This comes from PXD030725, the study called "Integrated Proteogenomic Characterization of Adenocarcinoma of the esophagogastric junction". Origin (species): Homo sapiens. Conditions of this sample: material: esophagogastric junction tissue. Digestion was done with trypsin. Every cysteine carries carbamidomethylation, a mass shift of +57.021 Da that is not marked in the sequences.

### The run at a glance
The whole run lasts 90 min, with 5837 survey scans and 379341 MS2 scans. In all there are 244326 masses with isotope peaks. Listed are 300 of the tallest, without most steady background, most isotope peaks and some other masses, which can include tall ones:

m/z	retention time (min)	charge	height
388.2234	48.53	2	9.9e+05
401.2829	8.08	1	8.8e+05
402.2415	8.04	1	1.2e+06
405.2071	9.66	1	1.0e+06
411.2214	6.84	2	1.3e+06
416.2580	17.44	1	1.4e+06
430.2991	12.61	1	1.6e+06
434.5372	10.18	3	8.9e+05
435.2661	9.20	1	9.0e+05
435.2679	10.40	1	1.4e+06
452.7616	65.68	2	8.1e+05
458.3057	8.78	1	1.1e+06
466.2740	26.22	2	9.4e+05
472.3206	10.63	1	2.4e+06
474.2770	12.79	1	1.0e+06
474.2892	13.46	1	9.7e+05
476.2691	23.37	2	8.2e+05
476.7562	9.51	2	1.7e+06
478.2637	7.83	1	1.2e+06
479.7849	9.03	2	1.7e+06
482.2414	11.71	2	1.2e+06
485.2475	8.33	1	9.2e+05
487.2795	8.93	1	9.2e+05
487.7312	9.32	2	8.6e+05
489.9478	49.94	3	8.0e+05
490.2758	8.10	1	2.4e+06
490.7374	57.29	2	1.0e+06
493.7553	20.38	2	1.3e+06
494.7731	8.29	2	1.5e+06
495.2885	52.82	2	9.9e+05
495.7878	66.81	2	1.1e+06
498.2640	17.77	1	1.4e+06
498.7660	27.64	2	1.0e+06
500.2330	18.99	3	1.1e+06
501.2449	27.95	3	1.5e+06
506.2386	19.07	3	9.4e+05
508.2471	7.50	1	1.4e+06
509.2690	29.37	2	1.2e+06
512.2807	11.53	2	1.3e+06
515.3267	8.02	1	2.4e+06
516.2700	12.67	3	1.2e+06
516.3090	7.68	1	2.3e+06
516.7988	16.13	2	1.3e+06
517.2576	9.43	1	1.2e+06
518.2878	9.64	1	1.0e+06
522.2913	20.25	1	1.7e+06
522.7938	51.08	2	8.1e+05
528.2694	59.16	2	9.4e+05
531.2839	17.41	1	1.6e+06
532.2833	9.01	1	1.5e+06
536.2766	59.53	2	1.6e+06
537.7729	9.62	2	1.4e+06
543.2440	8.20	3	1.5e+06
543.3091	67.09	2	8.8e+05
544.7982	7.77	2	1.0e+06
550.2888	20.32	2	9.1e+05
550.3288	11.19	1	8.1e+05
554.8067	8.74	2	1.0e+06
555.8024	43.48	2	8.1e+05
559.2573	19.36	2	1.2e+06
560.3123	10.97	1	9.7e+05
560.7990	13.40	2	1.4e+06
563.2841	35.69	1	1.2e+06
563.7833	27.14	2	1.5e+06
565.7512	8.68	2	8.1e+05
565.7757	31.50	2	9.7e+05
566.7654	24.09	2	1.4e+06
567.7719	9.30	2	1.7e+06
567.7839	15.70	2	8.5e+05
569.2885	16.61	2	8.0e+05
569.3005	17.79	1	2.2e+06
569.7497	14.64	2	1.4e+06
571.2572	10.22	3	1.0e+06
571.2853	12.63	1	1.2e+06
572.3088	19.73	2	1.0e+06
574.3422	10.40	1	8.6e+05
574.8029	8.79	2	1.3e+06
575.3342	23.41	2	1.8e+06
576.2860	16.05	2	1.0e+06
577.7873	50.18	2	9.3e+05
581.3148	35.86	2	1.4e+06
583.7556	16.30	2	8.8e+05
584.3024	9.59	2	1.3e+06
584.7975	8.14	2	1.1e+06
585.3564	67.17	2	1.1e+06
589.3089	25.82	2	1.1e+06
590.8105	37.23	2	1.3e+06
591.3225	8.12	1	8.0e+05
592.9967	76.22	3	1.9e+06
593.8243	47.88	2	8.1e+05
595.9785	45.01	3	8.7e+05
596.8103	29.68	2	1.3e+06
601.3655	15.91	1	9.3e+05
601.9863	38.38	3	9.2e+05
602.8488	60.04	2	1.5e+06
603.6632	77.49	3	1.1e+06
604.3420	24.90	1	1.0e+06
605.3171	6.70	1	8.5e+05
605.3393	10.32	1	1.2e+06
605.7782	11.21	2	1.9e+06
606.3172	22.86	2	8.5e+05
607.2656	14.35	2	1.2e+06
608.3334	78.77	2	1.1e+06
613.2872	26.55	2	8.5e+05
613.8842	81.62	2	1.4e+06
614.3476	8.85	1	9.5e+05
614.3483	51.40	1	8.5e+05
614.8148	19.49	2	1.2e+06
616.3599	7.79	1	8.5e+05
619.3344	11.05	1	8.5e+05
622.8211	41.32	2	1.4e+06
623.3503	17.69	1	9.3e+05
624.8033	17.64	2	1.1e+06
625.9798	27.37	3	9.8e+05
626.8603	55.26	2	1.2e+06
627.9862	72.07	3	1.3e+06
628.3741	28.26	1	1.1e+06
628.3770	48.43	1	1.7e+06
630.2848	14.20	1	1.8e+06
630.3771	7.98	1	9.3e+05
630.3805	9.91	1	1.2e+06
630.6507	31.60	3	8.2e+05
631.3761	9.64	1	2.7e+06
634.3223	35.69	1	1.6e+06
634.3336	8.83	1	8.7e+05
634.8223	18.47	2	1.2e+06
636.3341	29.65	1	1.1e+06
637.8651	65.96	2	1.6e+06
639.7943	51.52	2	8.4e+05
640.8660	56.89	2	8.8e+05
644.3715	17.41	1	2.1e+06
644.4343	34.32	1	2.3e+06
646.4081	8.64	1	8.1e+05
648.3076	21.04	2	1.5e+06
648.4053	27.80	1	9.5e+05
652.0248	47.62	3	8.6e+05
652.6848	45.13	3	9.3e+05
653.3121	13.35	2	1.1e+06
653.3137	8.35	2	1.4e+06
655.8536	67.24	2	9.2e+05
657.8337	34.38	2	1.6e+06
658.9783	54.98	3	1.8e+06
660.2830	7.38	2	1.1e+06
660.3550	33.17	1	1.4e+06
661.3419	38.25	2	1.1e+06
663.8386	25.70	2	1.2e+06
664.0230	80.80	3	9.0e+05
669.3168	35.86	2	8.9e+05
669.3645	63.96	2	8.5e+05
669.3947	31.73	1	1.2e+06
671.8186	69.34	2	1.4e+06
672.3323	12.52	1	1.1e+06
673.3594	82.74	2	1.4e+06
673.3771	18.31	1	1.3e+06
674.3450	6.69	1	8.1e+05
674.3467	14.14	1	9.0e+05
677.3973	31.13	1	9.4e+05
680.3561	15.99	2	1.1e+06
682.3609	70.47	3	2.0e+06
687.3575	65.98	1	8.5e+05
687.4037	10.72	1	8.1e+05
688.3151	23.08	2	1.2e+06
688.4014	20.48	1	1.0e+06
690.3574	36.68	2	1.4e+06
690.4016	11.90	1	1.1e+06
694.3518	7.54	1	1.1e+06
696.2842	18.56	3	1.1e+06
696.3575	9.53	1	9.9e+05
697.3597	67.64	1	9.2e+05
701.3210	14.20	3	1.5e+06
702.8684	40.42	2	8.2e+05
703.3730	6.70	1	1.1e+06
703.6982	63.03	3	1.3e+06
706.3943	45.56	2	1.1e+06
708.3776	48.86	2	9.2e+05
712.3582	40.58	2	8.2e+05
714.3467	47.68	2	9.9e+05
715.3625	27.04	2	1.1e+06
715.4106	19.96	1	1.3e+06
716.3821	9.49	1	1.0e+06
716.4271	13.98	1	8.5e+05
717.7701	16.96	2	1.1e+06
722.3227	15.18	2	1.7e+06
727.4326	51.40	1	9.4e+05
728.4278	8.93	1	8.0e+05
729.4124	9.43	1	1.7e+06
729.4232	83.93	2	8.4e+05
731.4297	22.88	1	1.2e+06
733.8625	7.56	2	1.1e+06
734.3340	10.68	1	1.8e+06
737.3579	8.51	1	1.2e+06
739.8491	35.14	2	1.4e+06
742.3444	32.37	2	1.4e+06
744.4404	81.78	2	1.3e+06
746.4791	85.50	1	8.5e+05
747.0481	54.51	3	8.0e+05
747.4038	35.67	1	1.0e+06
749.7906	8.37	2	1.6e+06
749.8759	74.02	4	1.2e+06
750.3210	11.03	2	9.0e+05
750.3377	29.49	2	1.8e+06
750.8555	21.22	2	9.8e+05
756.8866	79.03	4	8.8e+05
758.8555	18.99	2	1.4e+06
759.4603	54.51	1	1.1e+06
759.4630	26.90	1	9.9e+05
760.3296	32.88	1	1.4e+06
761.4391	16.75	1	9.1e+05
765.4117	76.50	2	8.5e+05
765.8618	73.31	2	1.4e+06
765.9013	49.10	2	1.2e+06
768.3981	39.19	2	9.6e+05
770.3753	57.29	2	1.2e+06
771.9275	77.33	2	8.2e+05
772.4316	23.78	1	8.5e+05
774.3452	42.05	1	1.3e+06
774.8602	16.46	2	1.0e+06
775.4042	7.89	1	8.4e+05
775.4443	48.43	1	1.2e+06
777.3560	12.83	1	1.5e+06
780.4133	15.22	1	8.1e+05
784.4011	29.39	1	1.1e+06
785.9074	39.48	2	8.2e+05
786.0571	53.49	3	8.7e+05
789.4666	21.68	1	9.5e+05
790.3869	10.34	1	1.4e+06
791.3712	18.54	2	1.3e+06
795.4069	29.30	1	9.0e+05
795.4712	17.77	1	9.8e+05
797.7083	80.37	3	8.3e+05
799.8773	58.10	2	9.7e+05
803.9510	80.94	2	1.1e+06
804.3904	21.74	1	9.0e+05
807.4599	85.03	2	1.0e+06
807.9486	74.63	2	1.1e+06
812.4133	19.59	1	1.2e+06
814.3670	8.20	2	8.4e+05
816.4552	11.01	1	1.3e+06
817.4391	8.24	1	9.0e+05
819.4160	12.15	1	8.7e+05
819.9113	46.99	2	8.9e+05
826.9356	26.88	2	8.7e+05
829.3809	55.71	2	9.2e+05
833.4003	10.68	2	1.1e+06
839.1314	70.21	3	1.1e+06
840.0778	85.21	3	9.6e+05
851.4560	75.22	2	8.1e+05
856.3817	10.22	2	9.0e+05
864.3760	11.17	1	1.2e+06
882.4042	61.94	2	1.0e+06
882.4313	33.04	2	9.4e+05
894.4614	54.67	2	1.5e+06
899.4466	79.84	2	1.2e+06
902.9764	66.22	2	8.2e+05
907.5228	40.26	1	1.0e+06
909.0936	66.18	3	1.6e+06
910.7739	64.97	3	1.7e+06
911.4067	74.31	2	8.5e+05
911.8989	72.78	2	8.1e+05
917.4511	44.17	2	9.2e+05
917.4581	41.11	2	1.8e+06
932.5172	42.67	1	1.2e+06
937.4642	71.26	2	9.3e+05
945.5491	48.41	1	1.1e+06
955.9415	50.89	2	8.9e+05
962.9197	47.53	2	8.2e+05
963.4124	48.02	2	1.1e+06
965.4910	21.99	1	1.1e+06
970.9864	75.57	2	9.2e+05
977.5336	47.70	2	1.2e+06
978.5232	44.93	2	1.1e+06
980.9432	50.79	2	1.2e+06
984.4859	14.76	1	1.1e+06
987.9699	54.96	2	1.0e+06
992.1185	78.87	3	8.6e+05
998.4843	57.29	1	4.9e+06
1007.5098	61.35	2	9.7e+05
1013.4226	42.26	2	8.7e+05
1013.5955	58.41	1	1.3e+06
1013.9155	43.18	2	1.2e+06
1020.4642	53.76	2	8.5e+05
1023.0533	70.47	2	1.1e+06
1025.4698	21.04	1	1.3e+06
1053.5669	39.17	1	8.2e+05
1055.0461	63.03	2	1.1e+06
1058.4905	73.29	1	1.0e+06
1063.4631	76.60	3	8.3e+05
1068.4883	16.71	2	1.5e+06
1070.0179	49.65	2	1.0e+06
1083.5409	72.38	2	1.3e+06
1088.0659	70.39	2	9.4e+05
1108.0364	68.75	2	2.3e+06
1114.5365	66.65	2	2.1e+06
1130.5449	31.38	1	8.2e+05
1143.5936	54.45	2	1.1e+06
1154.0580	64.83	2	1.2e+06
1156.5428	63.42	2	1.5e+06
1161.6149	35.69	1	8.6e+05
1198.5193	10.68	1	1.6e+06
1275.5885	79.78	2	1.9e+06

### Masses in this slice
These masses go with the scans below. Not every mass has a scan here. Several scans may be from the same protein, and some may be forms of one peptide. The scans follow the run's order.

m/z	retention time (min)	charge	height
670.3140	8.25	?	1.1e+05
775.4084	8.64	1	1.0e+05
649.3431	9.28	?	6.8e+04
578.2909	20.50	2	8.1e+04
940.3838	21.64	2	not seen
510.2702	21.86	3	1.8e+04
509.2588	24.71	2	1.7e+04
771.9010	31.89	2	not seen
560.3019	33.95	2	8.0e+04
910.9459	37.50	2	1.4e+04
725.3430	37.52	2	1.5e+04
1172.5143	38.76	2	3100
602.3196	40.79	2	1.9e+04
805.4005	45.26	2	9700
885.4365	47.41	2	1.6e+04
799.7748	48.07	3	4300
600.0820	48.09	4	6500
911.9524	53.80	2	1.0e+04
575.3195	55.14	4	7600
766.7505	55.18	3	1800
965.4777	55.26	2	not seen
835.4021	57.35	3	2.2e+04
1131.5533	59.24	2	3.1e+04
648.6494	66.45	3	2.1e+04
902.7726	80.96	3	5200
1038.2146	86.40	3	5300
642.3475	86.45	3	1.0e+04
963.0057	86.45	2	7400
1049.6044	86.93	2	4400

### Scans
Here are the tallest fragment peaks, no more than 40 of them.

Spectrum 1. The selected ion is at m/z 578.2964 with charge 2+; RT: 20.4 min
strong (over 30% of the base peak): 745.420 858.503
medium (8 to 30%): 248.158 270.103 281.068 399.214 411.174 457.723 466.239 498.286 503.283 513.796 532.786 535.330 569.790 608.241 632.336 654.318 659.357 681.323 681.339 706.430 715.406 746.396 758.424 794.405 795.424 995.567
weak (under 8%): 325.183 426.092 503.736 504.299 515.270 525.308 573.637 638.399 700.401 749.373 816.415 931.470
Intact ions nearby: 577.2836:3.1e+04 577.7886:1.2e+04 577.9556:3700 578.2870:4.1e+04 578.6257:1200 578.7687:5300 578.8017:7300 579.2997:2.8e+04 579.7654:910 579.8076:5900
Fragment matches: y5 632.336, y6 +I 745.420, y7 +L 858.503, y8 +H 995.567, y8++ 498.286, a2 270.103, parent-NH3++ 569.790
Top candidate: CHLIETNIR - 0.99
From: Calcium-activated potassium channel subunit beta-1 (KCNMB1, Q16558)

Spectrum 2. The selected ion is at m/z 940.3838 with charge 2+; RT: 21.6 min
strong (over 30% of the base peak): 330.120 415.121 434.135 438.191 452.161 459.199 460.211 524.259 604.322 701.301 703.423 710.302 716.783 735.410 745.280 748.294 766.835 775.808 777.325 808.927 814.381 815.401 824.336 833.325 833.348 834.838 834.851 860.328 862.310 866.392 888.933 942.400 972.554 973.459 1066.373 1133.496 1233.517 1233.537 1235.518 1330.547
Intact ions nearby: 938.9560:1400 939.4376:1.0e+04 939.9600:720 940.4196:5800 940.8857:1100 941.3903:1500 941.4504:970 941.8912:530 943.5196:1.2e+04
Fragment matches: y6 701.301, y7 +I 814.381, y11 1233.537, y13++ +AD 710.302, y14++ +M 775.808, y15++ +D 833.348, b7 748.294, b10 +CGT 1066.373, y12-H2O 1330.547, y15-H2O++ 824.336, int DTCG 434.135
Top candidate: VDDMADTCGTICHAADK - 0.85
From: Ribose-phosphate pyrophosphokinase 1 (PRPS1, P60891) (or a close relative)

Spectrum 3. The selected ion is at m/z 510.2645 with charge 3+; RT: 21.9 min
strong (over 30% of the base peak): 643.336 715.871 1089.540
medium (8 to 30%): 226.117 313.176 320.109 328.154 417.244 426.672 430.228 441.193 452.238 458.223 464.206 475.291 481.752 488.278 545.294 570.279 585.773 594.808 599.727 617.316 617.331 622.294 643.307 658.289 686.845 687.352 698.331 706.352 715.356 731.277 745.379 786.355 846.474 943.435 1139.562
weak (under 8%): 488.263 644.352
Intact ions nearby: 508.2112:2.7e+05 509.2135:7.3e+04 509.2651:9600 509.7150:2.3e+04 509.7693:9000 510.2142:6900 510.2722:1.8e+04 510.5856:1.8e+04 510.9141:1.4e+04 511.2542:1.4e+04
Fragment matches: y9 1089.540, y10++ +V 594.808, y11++ +P 643.336, y12++ +S 686.845, y13++ +G 715.356, b11++ 585.773, y13-H2O++ 706.352, b3-H2O 226.117, y12++ isotope 687.352
Top candidate: VGSPVEDNEKDLVK - 0.90
From: 26S proteasome non-ATPase regulatory subunit 4 (PSMD4, P55036)

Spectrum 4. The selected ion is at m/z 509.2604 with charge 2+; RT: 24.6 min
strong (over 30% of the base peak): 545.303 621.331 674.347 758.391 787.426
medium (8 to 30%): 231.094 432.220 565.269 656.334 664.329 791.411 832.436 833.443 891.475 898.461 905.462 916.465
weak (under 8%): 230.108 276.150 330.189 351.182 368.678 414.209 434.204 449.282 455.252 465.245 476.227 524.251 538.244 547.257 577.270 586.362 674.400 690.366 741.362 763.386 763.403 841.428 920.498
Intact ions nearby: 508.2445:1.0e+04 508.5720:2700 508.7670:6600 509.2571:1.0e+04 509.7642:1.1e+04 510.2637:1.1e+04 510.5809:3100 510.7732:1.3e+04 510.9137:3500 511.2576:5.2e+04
Fragment matches: y4 432.220, y5 +I 545.303, y6 +E 674.347, y7 +L 787.426, y8 +E 916.465, b2 +TE 231.094, y4-H2O 414.209, y6-H2O 656.334, y8-H2O 898.461
Top candidate: TELEIEGAR - 0.99
From: Protein mono-ADP-ribosyltransferase PARP9 (PARP9, Q8IXQ6)

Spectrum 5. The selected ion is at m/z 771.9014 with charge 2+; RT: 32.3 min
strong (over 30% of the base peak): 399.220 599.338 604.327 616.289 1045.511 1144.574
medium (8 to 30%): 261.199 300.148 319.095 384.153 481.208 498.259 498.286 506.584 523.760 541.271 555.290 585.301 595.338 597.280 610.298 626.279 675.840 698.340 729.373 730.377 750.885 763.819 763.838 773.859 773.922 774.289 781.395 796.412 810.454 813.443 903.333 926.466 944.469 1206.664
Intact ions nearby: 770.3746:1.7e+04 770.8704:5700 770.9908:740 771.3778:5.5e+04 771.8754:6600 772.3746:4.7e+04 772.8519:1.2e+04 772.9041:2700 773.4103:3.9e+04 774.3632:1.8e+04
Fragment matches: y5 616.289, y6 +I 729.373, y8 +NT 944.469, y9 +T 1045.511, y10 +V 1144.574, b3 +EAV 300.148, b4 +V 399.220, b5 +V 498.286, b6 +T 599.338, y8-H2O 926.466, b8-H2O 796.412
Top candidate: EAVVVTNTIPQEDK - 0.90
From: Ribose-phosphate pyrophosphokinase 1 (PRPS1, P60891) (or a close relative)

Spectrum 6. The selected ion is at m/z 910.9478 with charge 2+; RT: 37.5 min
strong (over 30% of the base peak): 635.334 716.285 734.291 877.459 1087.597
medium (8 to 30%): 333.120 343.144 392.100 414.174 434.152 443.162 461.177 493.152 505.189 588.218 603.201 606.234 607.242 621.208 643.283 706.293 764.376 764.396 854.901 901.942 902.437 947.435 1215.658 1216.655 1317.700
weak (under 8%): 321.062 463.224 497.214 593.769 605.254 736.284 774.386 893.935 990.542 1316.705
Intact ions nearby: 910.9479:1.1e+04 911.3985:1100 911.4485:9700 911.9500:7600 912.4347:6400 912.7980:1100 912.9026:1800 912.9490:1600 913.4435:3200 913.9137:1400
Fragment matches: y6 635.334, y7 +E 764.376, y8 +I 877.459, y9 +I 990.542, y10 +P 1087.597, y11 +Q 1215.658, y12 +T 1316.705, y14++ +CA 774.386, b3 +LCC 434.152, b4 +A 505.189, b5 +T 606.234, b6 +Q 734.291, b5-H2O 588.218, b6-H2O 716.285, parent-H2O++ 901.942, parent-NH3++ 902.437, int CAT 333.120, int CATQ 461.177, int CCAT 493.152, y11 isotope 1216.655
Top candidate: LCCATQPIIESSSNIK - 0.99
From: Protein XRP2 (RP2, O75695)

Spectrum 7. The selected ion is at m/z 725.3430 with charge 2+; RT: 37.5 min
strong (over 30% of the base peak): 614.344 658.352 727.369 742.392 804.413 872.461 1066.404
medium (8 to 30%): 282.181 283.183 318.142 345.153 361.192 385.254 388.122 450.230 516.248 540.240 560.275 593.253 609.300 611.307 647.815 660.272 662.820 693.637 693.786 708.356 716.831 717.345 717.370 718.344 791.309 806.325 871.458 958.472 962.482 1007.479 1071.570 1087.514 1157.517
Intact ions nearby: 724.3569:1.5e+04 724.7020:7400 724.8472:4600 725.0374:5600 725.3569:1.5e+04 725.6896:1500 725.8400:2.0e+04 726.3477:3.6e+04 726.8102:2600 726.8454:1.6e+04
Fragment matches: y2 +WR 361.192, y5 +PGV 614.344, y6 +Q 742.392, y8 +ES 958.472, y9 +E 1087.514, b4-H2O 345.153, parent-NH3++ 716.831
Top candidate: GGFTEESQPGVWR - 0.90
From: E3 ubiquitin-protein ligase pellino homolog 2 (PELI2, Q9HAT8)

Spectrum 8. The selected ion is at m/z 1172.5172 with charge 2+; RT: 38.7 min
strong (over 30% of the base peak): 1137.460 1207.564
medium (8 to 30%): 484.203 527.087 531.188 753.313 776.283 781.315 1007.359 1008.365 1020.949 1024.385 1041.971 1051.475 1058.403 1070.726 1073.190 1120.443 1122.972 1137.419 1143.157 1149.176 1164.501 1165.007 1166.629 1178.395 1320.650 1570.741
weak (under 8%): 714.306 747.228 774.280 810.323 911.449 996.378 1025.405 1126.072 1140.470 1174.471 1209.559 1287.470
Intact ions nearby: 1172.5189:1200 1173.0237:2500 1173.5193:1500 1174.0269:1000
Fragment matches: y11 1207.564, y12 +I 1320.650, y14 +SY 1570.741, b6 774.280, b9 +SYI 1137.460, y18-H2O++ 1041.971
Top candidate: DQNQQCSYIPGSVDNYQTAR - 0.60
From: Calcium-activated potassium channel subunit beta-1 (KCNMB1, Q16558), if the peptide is right

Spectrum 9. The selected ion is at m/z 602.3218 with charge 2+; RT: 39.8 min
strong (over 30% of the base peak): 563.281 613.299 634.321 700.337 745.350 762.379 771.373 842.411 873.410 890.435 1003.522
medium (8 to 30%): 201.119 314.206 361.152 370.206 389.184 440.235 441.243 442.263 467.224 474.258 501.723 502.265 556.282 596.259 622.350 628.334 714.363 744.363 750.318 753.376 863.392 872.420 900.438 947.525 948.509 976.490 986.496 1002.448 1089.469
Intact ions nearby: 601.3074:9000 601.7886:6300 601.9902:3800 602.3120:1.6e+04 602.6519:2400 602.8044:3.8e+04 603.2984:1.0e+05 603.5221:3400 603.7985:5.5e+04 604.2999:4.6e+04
Fragment matches: y5 563.281, y6 +A 634.321, y7 +Q 762.379, y8 +Q 890.435, y9 +L 1003.522, y9++ 502.265, b3 +SIL 314.206, b4 +Q 442.263, y3-H2O 389.184, y7-H2O 744.363, y7-NH3 745.350, y8-H2O 872.420, y8-NH3 873.410, y9-NH3 986.496, int LQQ 370.206, int LQQA 441.243
Top candidate: SILQQAGVEMK - 0.99
From: Protein mono-ADP-ribosyltransferase PARP9 (PARP9, Q8IXQ6)

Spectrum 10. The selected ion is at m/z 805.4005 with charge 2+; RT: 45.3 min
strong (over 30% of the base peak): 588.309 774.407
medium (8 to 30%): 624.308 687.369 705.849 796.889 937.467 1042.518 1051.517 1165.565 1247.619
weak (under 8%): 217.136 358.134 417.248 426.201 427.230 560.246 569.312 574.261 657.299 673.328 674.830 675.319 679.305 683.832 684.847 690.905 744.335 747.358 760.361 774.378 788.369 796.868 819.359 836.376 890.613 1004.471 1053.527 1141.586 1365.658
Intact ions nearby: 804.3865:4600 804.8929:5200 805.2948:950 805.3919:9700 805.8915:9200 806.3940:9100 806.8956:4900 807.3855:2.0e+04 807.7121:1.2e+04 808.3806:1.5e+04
Fragment matches: y5 588.309, y6 +V 687.369, y7 +S 774.407, y8 +Y 937.467, y9 +N 1051.517, y10 +N 1165.565, y12 +SL 1365.658, b6 673.328, b11 1247.619, y12-NH3++ 674.830, b4-H2O 427.230, b7-NH3 819.359, b9-H2O 1004.471, a2 217.136, parent-NH3++ 796.889
Top candidate: MLSLNNYSVPQSTR - 0.99
From: Protein mono-ADP-ribosyltransferase PARP9 (PARP9, Q8IXQ6)

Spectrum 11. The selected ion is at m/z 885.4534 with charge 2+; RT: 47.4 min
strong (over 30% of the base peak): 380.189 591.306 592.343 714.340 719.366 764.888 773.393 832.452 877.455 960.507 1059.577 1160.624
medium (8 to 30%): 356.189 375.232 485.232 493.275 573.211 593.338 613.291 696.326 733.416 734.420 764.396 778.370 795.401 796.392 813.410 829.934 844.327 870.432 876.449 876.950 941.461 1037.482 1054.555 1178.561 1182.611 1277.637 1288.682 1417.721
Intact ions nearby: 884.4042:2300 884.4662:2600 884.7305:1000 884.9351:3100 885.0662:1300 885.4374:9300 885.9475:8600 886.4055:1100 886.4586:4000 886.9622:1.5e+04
Fragment matches: y7 733.416, y11 1178.561, y12 +V 1277.637, y14++ +HL 764.396, b3 +EIH 380.189, b4 +L 493.275, b5 +V 592.343, b9 1037.482, parent-H2O++ 876.449, parent-NH3++ 876.950, parent-NH3++ isotope 877.455
Top candidate: EIHLVSNEDPTVAAFK - 0.90
From: Protein mono-ADP-ribosyltransferase PARP9 (PARP9, Q8IXQ6)

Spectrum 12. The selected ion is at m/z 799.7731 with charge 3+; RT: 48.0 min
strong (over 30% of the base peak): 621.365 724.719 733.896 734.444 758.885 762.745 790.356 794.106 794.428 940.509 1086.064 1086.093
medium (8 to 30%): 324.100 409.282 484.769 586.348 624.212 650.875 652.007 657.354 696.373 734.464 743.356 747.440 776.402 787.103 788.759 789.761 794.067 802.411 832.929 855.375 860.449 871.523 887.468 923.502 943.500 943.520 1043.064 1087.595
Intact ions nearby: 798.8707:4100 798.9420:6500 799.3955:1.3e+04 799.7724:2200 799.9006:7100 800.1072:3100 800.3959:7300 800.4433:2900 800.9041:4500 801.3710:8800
Fragment matches: y6 734.464, y7 +H 871.523, y18++ 1086.093, b8 943.520, y8-NH3++ 484.769, b4-H2O 409.282, parent-NH3+++ 794.106
Top candidate: ILSLQNHHIIENNHILYLGR - 0.90
From: Protein mono-ADP-ribosyltransferase PARP9 (PARP9, Q8IXQ6)

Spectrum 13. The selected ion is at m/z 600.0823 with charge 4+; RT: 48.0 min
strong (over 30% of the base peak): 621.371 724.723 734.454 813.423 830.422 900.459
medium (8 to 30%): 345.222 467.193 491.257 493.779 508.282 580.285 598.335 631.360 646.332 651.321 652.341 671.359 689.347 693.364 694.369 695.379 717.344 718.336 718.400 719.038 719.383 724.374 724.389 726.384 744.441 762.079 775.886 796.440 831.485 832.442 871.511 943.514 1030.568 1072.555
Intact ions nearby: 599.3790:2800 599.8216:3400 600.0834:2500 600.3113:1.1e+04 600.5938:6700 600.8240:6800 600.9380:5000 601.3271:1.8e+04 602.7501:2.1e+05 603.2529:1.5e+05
Same neutral mass as scan 12, in a different charge state and at about the same time. The peaks in common include that scan's b8, y6 and y7.
Fragment matches: y3 +LGR 345.222, y4 +Y 508.282, y5 +L 621.371, y6 +I 734.454, y7 +H 871.511, y11++ 671.359, y13++ +HI 796.440, y17+++ 695.379, y18+++ +S 724.389, y19+++ +L 762.079, b8 943.514, b14++ 832.442, y4-NH3 491.257, y12-NH3++ 719.383
Top candidate: ILSLQNHHIIENNHILYLGR - 0.99
From: Protein mono-ADP-ribosyltransferase PARP9 (PARP9, Q8IXQ6)

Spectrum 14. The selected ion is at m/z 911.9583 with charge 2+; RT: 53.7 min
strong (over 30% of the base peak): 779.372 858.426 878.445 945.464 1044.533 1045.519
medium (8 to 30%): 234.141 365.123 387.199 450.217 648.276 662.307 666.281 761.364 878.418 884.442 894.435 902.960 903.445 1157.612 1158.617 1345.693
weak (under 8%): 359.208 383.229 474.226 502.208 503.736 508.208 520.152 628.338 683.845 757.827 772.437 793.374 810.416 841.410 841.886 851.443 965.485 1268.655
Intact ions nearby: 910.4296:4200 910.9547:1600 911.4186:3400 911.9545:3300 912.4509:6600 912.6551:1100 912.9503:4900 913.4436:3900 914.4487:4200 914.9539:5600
Fragment matches: y2 +SK 234.141, y6 662.307, y8 +PV 858.426, y9 +S 945.464, y10 +V 1044.533, y11 +L 1157.612, y13 +ST 1345.693, b3 +FGC 365.123, b6 +IST 666.281, b7 +L 779.372, b8 +V 878.445, b9 +S 965.485, y4-H2O 387.199, y8-NH3 841.410, b6-H2O 648.276, b7-H2O 761.364, parent-H2O++ 902.960, parent-NH3++ 903.445, int VSPV 383.229
Top candidate: FGCISTLVSPVQEGNSK - 0.99
From: Protein mono-ADP-ribosyltransferase PARP9 (PARP9, Q8IXQ6)

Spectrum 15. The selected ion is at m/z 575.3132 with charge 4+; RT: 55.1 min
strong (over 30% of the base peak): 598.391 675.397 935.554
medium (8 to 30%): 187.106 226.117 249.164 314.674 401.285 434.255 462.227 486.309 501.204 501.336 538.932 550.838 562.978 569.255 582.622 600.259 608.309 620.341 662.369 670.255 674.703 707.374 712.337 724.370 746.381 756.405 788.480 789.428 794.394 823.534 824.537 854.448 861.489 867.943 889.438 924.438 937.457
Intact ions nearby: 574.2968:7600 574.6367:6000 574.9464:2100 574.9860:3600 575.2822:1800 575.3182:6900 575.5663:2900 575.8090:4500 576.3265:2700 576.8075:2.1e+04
Fragment matches: y4 501.336, y5 +P 598.391, y7 +PK 823.534, y11++ 662.369, y14++ +VLW 861.489, y15+++ +H 620.341, y16+++ +Y 674.703, b6 789.428, a2 249.164, int HSEF 501.204, y7 isotope 824.537
Top candidate: YIYHVLWHSEFPKPQILK - 0.90
From: Protein mono-ADP-ribosyltransferase PARP9 (PARP9, Q8IXQ6)

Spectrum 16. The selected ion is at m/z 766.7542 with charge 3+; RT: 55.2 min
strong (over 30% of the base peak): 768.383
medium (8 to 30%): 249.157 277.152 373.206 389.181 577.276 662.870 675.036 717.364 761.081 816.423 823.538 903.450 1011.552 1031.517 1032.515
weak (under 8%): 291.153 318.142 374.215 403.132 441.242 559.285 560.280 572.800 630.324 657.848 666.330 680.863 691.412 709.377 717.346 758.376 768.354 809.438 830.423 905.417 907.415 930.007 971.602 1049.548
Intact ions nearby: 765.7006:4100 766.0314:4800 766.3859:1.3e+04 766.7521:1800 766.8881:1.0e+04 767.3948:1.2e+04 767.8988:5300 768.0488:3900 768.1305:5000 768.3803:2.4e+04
Fragment matches: y7 823.538, y15++ 930.007, y16++ +Y 1011.552, b2 +YI 277.152, b4 +YH 577.276, a2 249.157, parent-NH3+++ 761.081
Top candidate: YIYHVLWHSEFPKPQILK - 0.60
From: Protein mono-ADP-ribosyltransferase PARP9 (PARP9, Q8IXQ6), if the peptide is right

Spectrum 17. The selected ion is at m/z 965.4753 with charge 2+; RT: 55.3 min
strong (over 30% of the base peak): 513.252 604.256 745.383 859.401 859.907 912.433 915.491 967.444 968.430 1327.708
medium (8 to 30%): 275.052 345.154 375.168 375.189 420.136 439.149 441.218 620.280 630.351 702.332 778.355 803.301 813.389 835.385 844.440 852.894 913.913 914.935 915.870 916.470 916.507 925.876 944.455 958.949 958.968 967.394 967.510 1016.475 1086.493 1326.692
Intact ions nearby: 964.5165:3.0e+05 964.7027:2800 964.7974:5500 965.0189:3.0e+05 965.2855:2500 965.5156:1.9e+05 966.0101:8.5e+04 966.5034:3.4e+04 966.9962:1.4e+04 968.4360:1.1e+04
Fragment matches: y5 630.351, y6 +D 745.383, y7 +V 844.440, y8 +A 915.491, y12 1326.692, y15++ +CCA 859.401, b5 604.256, b10 1086.493, y15++ isotope 859.907
Top candidate: VLCCAPSNIAVDNLVER - 0.90
From: DNA-binding protein SMUBP-2 (IGHMBP2, P38935)

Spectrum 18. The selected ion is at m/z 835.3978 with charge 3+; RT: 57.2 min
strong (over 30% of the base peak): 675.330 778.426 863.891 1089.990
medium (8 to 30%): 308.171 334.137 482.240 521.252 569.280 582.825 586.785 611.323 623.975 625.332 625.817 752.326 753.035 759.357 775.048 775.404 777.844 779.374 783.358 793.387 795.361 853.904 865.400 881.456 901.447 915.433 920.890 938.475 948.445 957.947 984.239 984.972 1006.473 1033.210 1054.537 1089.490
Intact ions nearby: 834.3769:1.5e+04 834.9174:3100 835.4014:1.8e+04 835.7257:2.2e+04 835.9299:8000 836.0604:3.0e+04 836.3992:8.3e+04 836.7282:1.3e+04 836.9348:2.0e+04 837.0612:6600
Fragment matches: y5 521.252, y7 +PG 675.330, y9 +LC 948.445, y16++ 863.891, b3 +GHI 308.171, b7 778.426, b11++ 625.332, b16++ 915.433
Top candidate: GHIPYPLPPNYSYGLCPGN[Deamidated]GTTK - 0.65
From: Equilibrative nucleobase transporter 1 (SLC43A3, Q8NBI5), if the peptide is right

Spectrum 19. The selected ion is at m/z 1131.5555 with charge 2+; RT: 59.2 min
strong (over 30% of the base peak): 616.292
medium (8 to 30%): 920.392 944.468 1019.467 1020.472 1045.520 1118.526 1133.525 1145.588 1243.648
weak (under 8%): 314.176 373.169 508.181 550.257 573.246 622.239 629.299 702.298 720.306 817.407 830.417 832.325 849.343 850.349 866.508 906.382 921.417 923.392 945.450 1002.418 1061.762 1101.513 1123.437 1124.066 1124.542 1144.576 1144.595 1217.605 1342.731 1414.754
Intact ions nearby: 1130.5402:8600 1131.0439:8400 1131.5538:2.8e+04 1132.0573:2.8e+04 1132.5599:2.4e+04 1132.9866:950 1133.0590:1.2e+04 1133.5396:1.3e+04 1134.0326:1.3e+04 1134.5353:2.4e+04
Relative to scan 5, the neutral mass is about 719.31 Da heavier. Shared peaks include scan 5's y5, y8, y9 and y10. Shifted by that mass: scan 5's b3 to 1019.467 (b9 here), b4 to 1118.526 (b10 here), b5 to 1217.605 (b11 here).
Fragment matches: y5 616.292, y7 +TI 830.417, y8 +N 944.468, y9 +T 1045.520, y10 +V 1144.576, y11 +V 1243.648, y12 +V 1342.731, b5 573.246, b6 +F 720.306, b7 +E 849.343, b8 +A 920.392, b9 +V 1019.467, b10 +V 1118.526, b11 +V 1217.605, y3-H2O 373.169, b6-H2O 702.298, b7-NH3 832.325, b9-NH3 1002.418, b10-NH3 1101.513, a3 314.176, int ACFE 508.181, b9 isotope 1020.472
Top candidate: INNACFEAVVVTNTIPQEDK - 0.99
From: Ribose-phosphate pyrophosphokinase 1 (PRPS1, P60891)

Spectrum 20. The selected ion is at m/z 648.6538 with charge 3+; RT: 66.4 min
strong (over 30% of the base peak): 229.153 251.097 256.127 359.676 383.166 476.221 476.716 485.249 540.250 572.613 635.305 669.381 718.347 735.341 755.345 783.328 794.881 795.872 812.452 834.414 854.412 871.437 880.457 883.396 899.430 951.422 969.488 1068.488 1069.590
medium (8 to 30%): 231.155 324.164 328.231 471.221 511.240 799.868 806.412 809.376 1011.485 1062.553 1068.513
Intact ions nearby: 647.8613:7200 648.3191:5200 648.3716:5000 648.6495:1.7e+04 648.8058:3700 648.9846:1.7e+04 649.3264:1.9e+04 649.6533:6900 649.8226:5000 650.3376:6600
Fragment matches: y2 +PL 229.153, y7 812.452, y9 +SY 1062.553, b7 783.328, b7-H2O++ 383.166, b9-H2O 951.422, b9-H2O++ 476.221, b9-NH3++ 476.716, b14-H2O++ 799.868, a7 755.345, int SHV 324.164, int LFSH 485.249
Top candidate: RTHN[Deamidated]GESVSYLFSHVPL - 0.35
From: Ribose-phosphate pyrophosphokinase 1 (PRPS1, P60891) (or a close relative), if the peptide is right

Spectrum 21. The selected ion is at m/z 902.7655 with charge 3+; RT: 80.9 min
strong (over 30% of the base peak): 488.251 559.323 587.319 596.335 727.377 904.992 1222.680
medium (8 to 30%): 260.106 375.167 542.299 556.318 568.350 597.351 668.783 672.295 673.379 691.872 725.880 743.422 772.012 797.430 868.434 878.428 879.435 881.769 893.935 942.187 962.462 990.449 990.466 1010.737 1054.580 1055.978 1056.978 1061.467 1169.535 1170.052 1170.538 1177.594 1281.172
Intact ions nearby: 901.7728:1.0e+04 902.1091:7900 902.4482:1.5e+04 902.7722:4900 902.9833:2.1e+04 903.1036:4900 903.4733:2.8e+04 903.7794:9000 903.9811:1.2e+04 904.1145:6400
Fragment matches: y5 673.379, y16++ 990.449, y17++ +M 1055.978, y19++ +NL 1169.535, b6 596.335, b7 +M 727.377
Top candidate: SPAINLMGFNVEEMYEAHAWIQR - 0.60
From: Protein mono-ADP-ribosyltransferase PARP9 (PARP9, Q8IXQ6), if the peptide is right

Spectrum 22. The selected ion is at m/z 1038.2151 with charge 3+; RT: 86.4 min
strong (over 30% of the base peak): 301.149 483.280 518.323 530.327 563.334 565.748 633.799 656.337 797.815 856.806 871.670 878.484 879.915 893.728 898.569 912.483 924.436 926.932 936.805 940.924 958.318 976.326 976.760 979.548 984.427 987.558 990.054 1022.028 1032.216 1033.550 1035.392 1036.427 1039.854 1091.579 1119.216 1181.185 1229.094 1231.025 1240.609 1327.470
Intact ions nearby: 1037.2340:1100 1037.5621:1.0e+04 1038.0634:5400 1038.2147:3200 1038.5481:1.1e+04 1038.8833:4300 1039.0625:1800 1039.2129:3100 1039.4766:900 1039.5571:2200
Fragment matches: y10 898.569, y11++ +H 518.323, y20-NH3++ 979.548, parent-H2O+++ 1032.216
Top candidate: DDLTTHAVDAVVNAANEDLLHGGGLALALVK - 0.60
From: Protein mono-ADP-ribosyltransferase PARP9 (PARP9, Q8IXQ6), if the peptide is right

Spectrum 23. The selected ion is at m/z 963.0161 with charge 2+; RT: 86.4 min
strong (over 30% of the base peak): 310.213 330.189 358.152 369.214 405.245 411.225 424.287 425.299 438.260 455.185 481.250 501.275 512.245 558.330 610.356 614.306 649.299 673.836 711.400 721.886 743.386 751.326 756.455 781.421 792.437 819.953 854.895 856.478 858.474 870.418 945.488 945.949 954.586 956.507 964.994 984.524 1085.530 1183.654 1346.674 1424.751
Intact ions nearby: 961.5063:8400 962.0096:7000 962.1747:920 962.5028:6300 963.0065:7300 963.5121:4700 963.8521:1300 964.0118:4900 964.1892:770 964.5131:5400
Fragment matches: y12 1424.751, b5 501.275, b7 +EI 743.386, b8 +L 856.478, b12 1346.674, b12++ 673.836, b13-NH3++ 721.886
Top candidate: KETAAEILFDEVLTFAK - 0.90
From: Protein mono-ADP-ribosyltransferase PARP9 (PARP9, Q8IXQ6)

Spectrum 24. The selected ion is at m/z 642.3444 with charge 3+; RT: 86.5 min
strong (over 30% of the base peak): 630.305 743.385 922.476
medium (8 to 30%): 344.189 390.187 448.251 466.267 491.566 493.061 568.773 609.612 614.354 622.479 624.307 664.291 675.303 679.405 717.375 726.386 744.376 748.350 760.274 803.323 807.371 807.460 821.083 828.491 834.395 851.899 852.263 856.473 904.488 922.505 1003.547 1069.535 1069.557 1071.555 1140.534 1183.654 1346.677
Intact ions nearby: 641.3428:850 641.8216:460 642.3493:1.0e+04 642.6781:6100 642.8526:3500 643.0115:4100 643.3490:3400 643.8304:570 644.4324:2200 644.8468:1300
Same neutral mass as scan 23, in a different charge state and at about the same time. Recurring here: scan 23's b7, b8 and b12.
Fragment matches: y4 466.267, y7 +EVL 807.460, y8 +D 922.476, y9 +F 1069.557, b6 630.305, b7 +I 743.385, b8 +L 856.473, b9 +F 1003.547, b11++ +DE 624.307, b12 +V 1346.677, y4-H2O 448.251, y8-H2O 904.488
Top candidate: KETAAEILFDEVLTFAK - 0.99
From: Protein mono-ADP-ribosyltransferase PARP9 (PARP9, Q8IXQ6)

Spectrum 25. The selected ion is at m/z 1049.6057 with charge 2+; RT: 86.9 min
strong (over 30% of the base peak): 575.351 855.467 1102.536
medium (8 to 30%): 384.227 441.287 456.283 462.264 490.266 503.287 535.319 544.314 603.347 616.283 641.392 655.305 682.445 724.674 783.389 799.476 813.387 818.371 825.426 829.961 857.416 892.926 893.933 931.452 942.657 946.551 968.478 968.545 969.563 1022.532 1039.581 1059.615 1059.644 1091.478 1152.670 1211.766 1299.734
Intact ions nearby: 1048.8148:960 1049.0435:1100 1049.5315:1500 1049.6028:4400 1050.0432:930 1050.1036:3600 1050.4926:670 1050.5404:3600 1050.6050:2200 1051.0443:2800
Fragment matches: nothing assigned
Top candidate: no peptide assigned

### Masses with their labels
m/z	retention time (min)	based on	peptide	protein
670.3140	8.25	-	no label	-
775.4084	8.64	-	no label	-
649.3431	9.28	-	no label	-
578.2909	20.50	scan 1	CHLIETNIR	KCNMB1
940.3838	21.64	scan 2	VDDMADTCGTICHAADK	PRPS1 (or a close relative)
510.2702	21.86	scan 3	VGSPVEDNEKDLVK	PSMD4
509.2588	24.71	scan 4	TELEIEGAR	PARP9
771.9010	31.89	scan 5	EAVVVTNTIPQEDK	PRPS1 (or a close relative)
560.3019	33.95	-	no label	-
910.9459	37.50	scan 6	LCCATQPIIESSSNIK	RP2
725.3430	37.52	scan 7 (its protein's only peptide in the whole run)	GGFTEESQPGVWR	PELI2 (rests on one peptide)
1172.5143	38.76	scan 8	DQNQQCSYIPGSVDNYQTAR (uncertain)	KCNMB1, if the peptide is right
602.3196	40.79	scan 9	SILQQAGVEMK	PARP9
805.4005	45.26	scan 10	MLSLNNYSVPQSTR	PARP9
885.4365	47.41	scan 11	EIHLVSNEDPTVAAFK	PARP9
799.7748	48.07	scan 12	ILSLQNHHIIENNHILYLGR	PARP9
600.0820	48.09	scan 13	ILSLQNHHIIENNHILYLGR	PARP9
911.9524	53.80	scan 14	FGCISTLVSPVQEGNSK	PARP9
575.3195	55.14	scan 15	YIYHVLWHSEFPKPQILK	PARP9
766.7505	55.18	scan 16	YIYHVLWHSEFPKPQILK (uncertain)	PARP9, if the peptide is right
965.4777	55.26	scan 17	VLCCAPSNIAVDNLVER	IGHMBP2
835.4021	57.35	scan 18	GHIPYPLPPNYSYGLCPGN[Deamidated]GTTK (uncertain)	SLC43A3, if the peptide is right
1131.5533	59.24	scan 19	INNACFEAVVVTNTIPQEDK	PRPS1
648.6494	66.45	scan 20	RTHN[Deamidated]GESVSYLFSHVPL (only a guess)	PRPS1 (or a close relative), if the peptide is right
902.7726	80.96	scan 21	SPAINLMGFNVEEMYEAHAWIQR (uncertain)	PARP9, if the peptide is right
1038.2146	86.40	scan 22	DDLTTHAVDAVVNAANEDLLHGGGLALALVK (uncertain)	PARP9, if the peptide is right
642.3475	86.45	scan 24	KETAAEILFDEVLTFAK	PARP9
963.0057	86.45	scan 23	KETAAEILFDEVLTFAK	PARP9
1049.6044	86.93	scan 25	no label	-

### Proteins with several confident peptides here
- Scans 2, 5 and 19: 3 peptides of Ribose-phosphate pyrophosphokinase 1 (PRPS1, P60891). These scans cover residues 219-235 and 261-280 of its 318 residues. 2 of the peptides could also come from a close relative. Scan 20 may belong here too.
- Scans 4, 9, 10, 11, 12, 13, 14, 15, 23 and 24: 8 peptides of Protein mono-ADP-ribosyltransferase PARP9 (PARP9, Q8IXQ6). These scans cover residues 89-105, 274-289, 351-361, 390-407, 439-455, 489-502, 537-556 and 582-590 of its 854 residues. Scans 16, 21 and 22 may belong here too.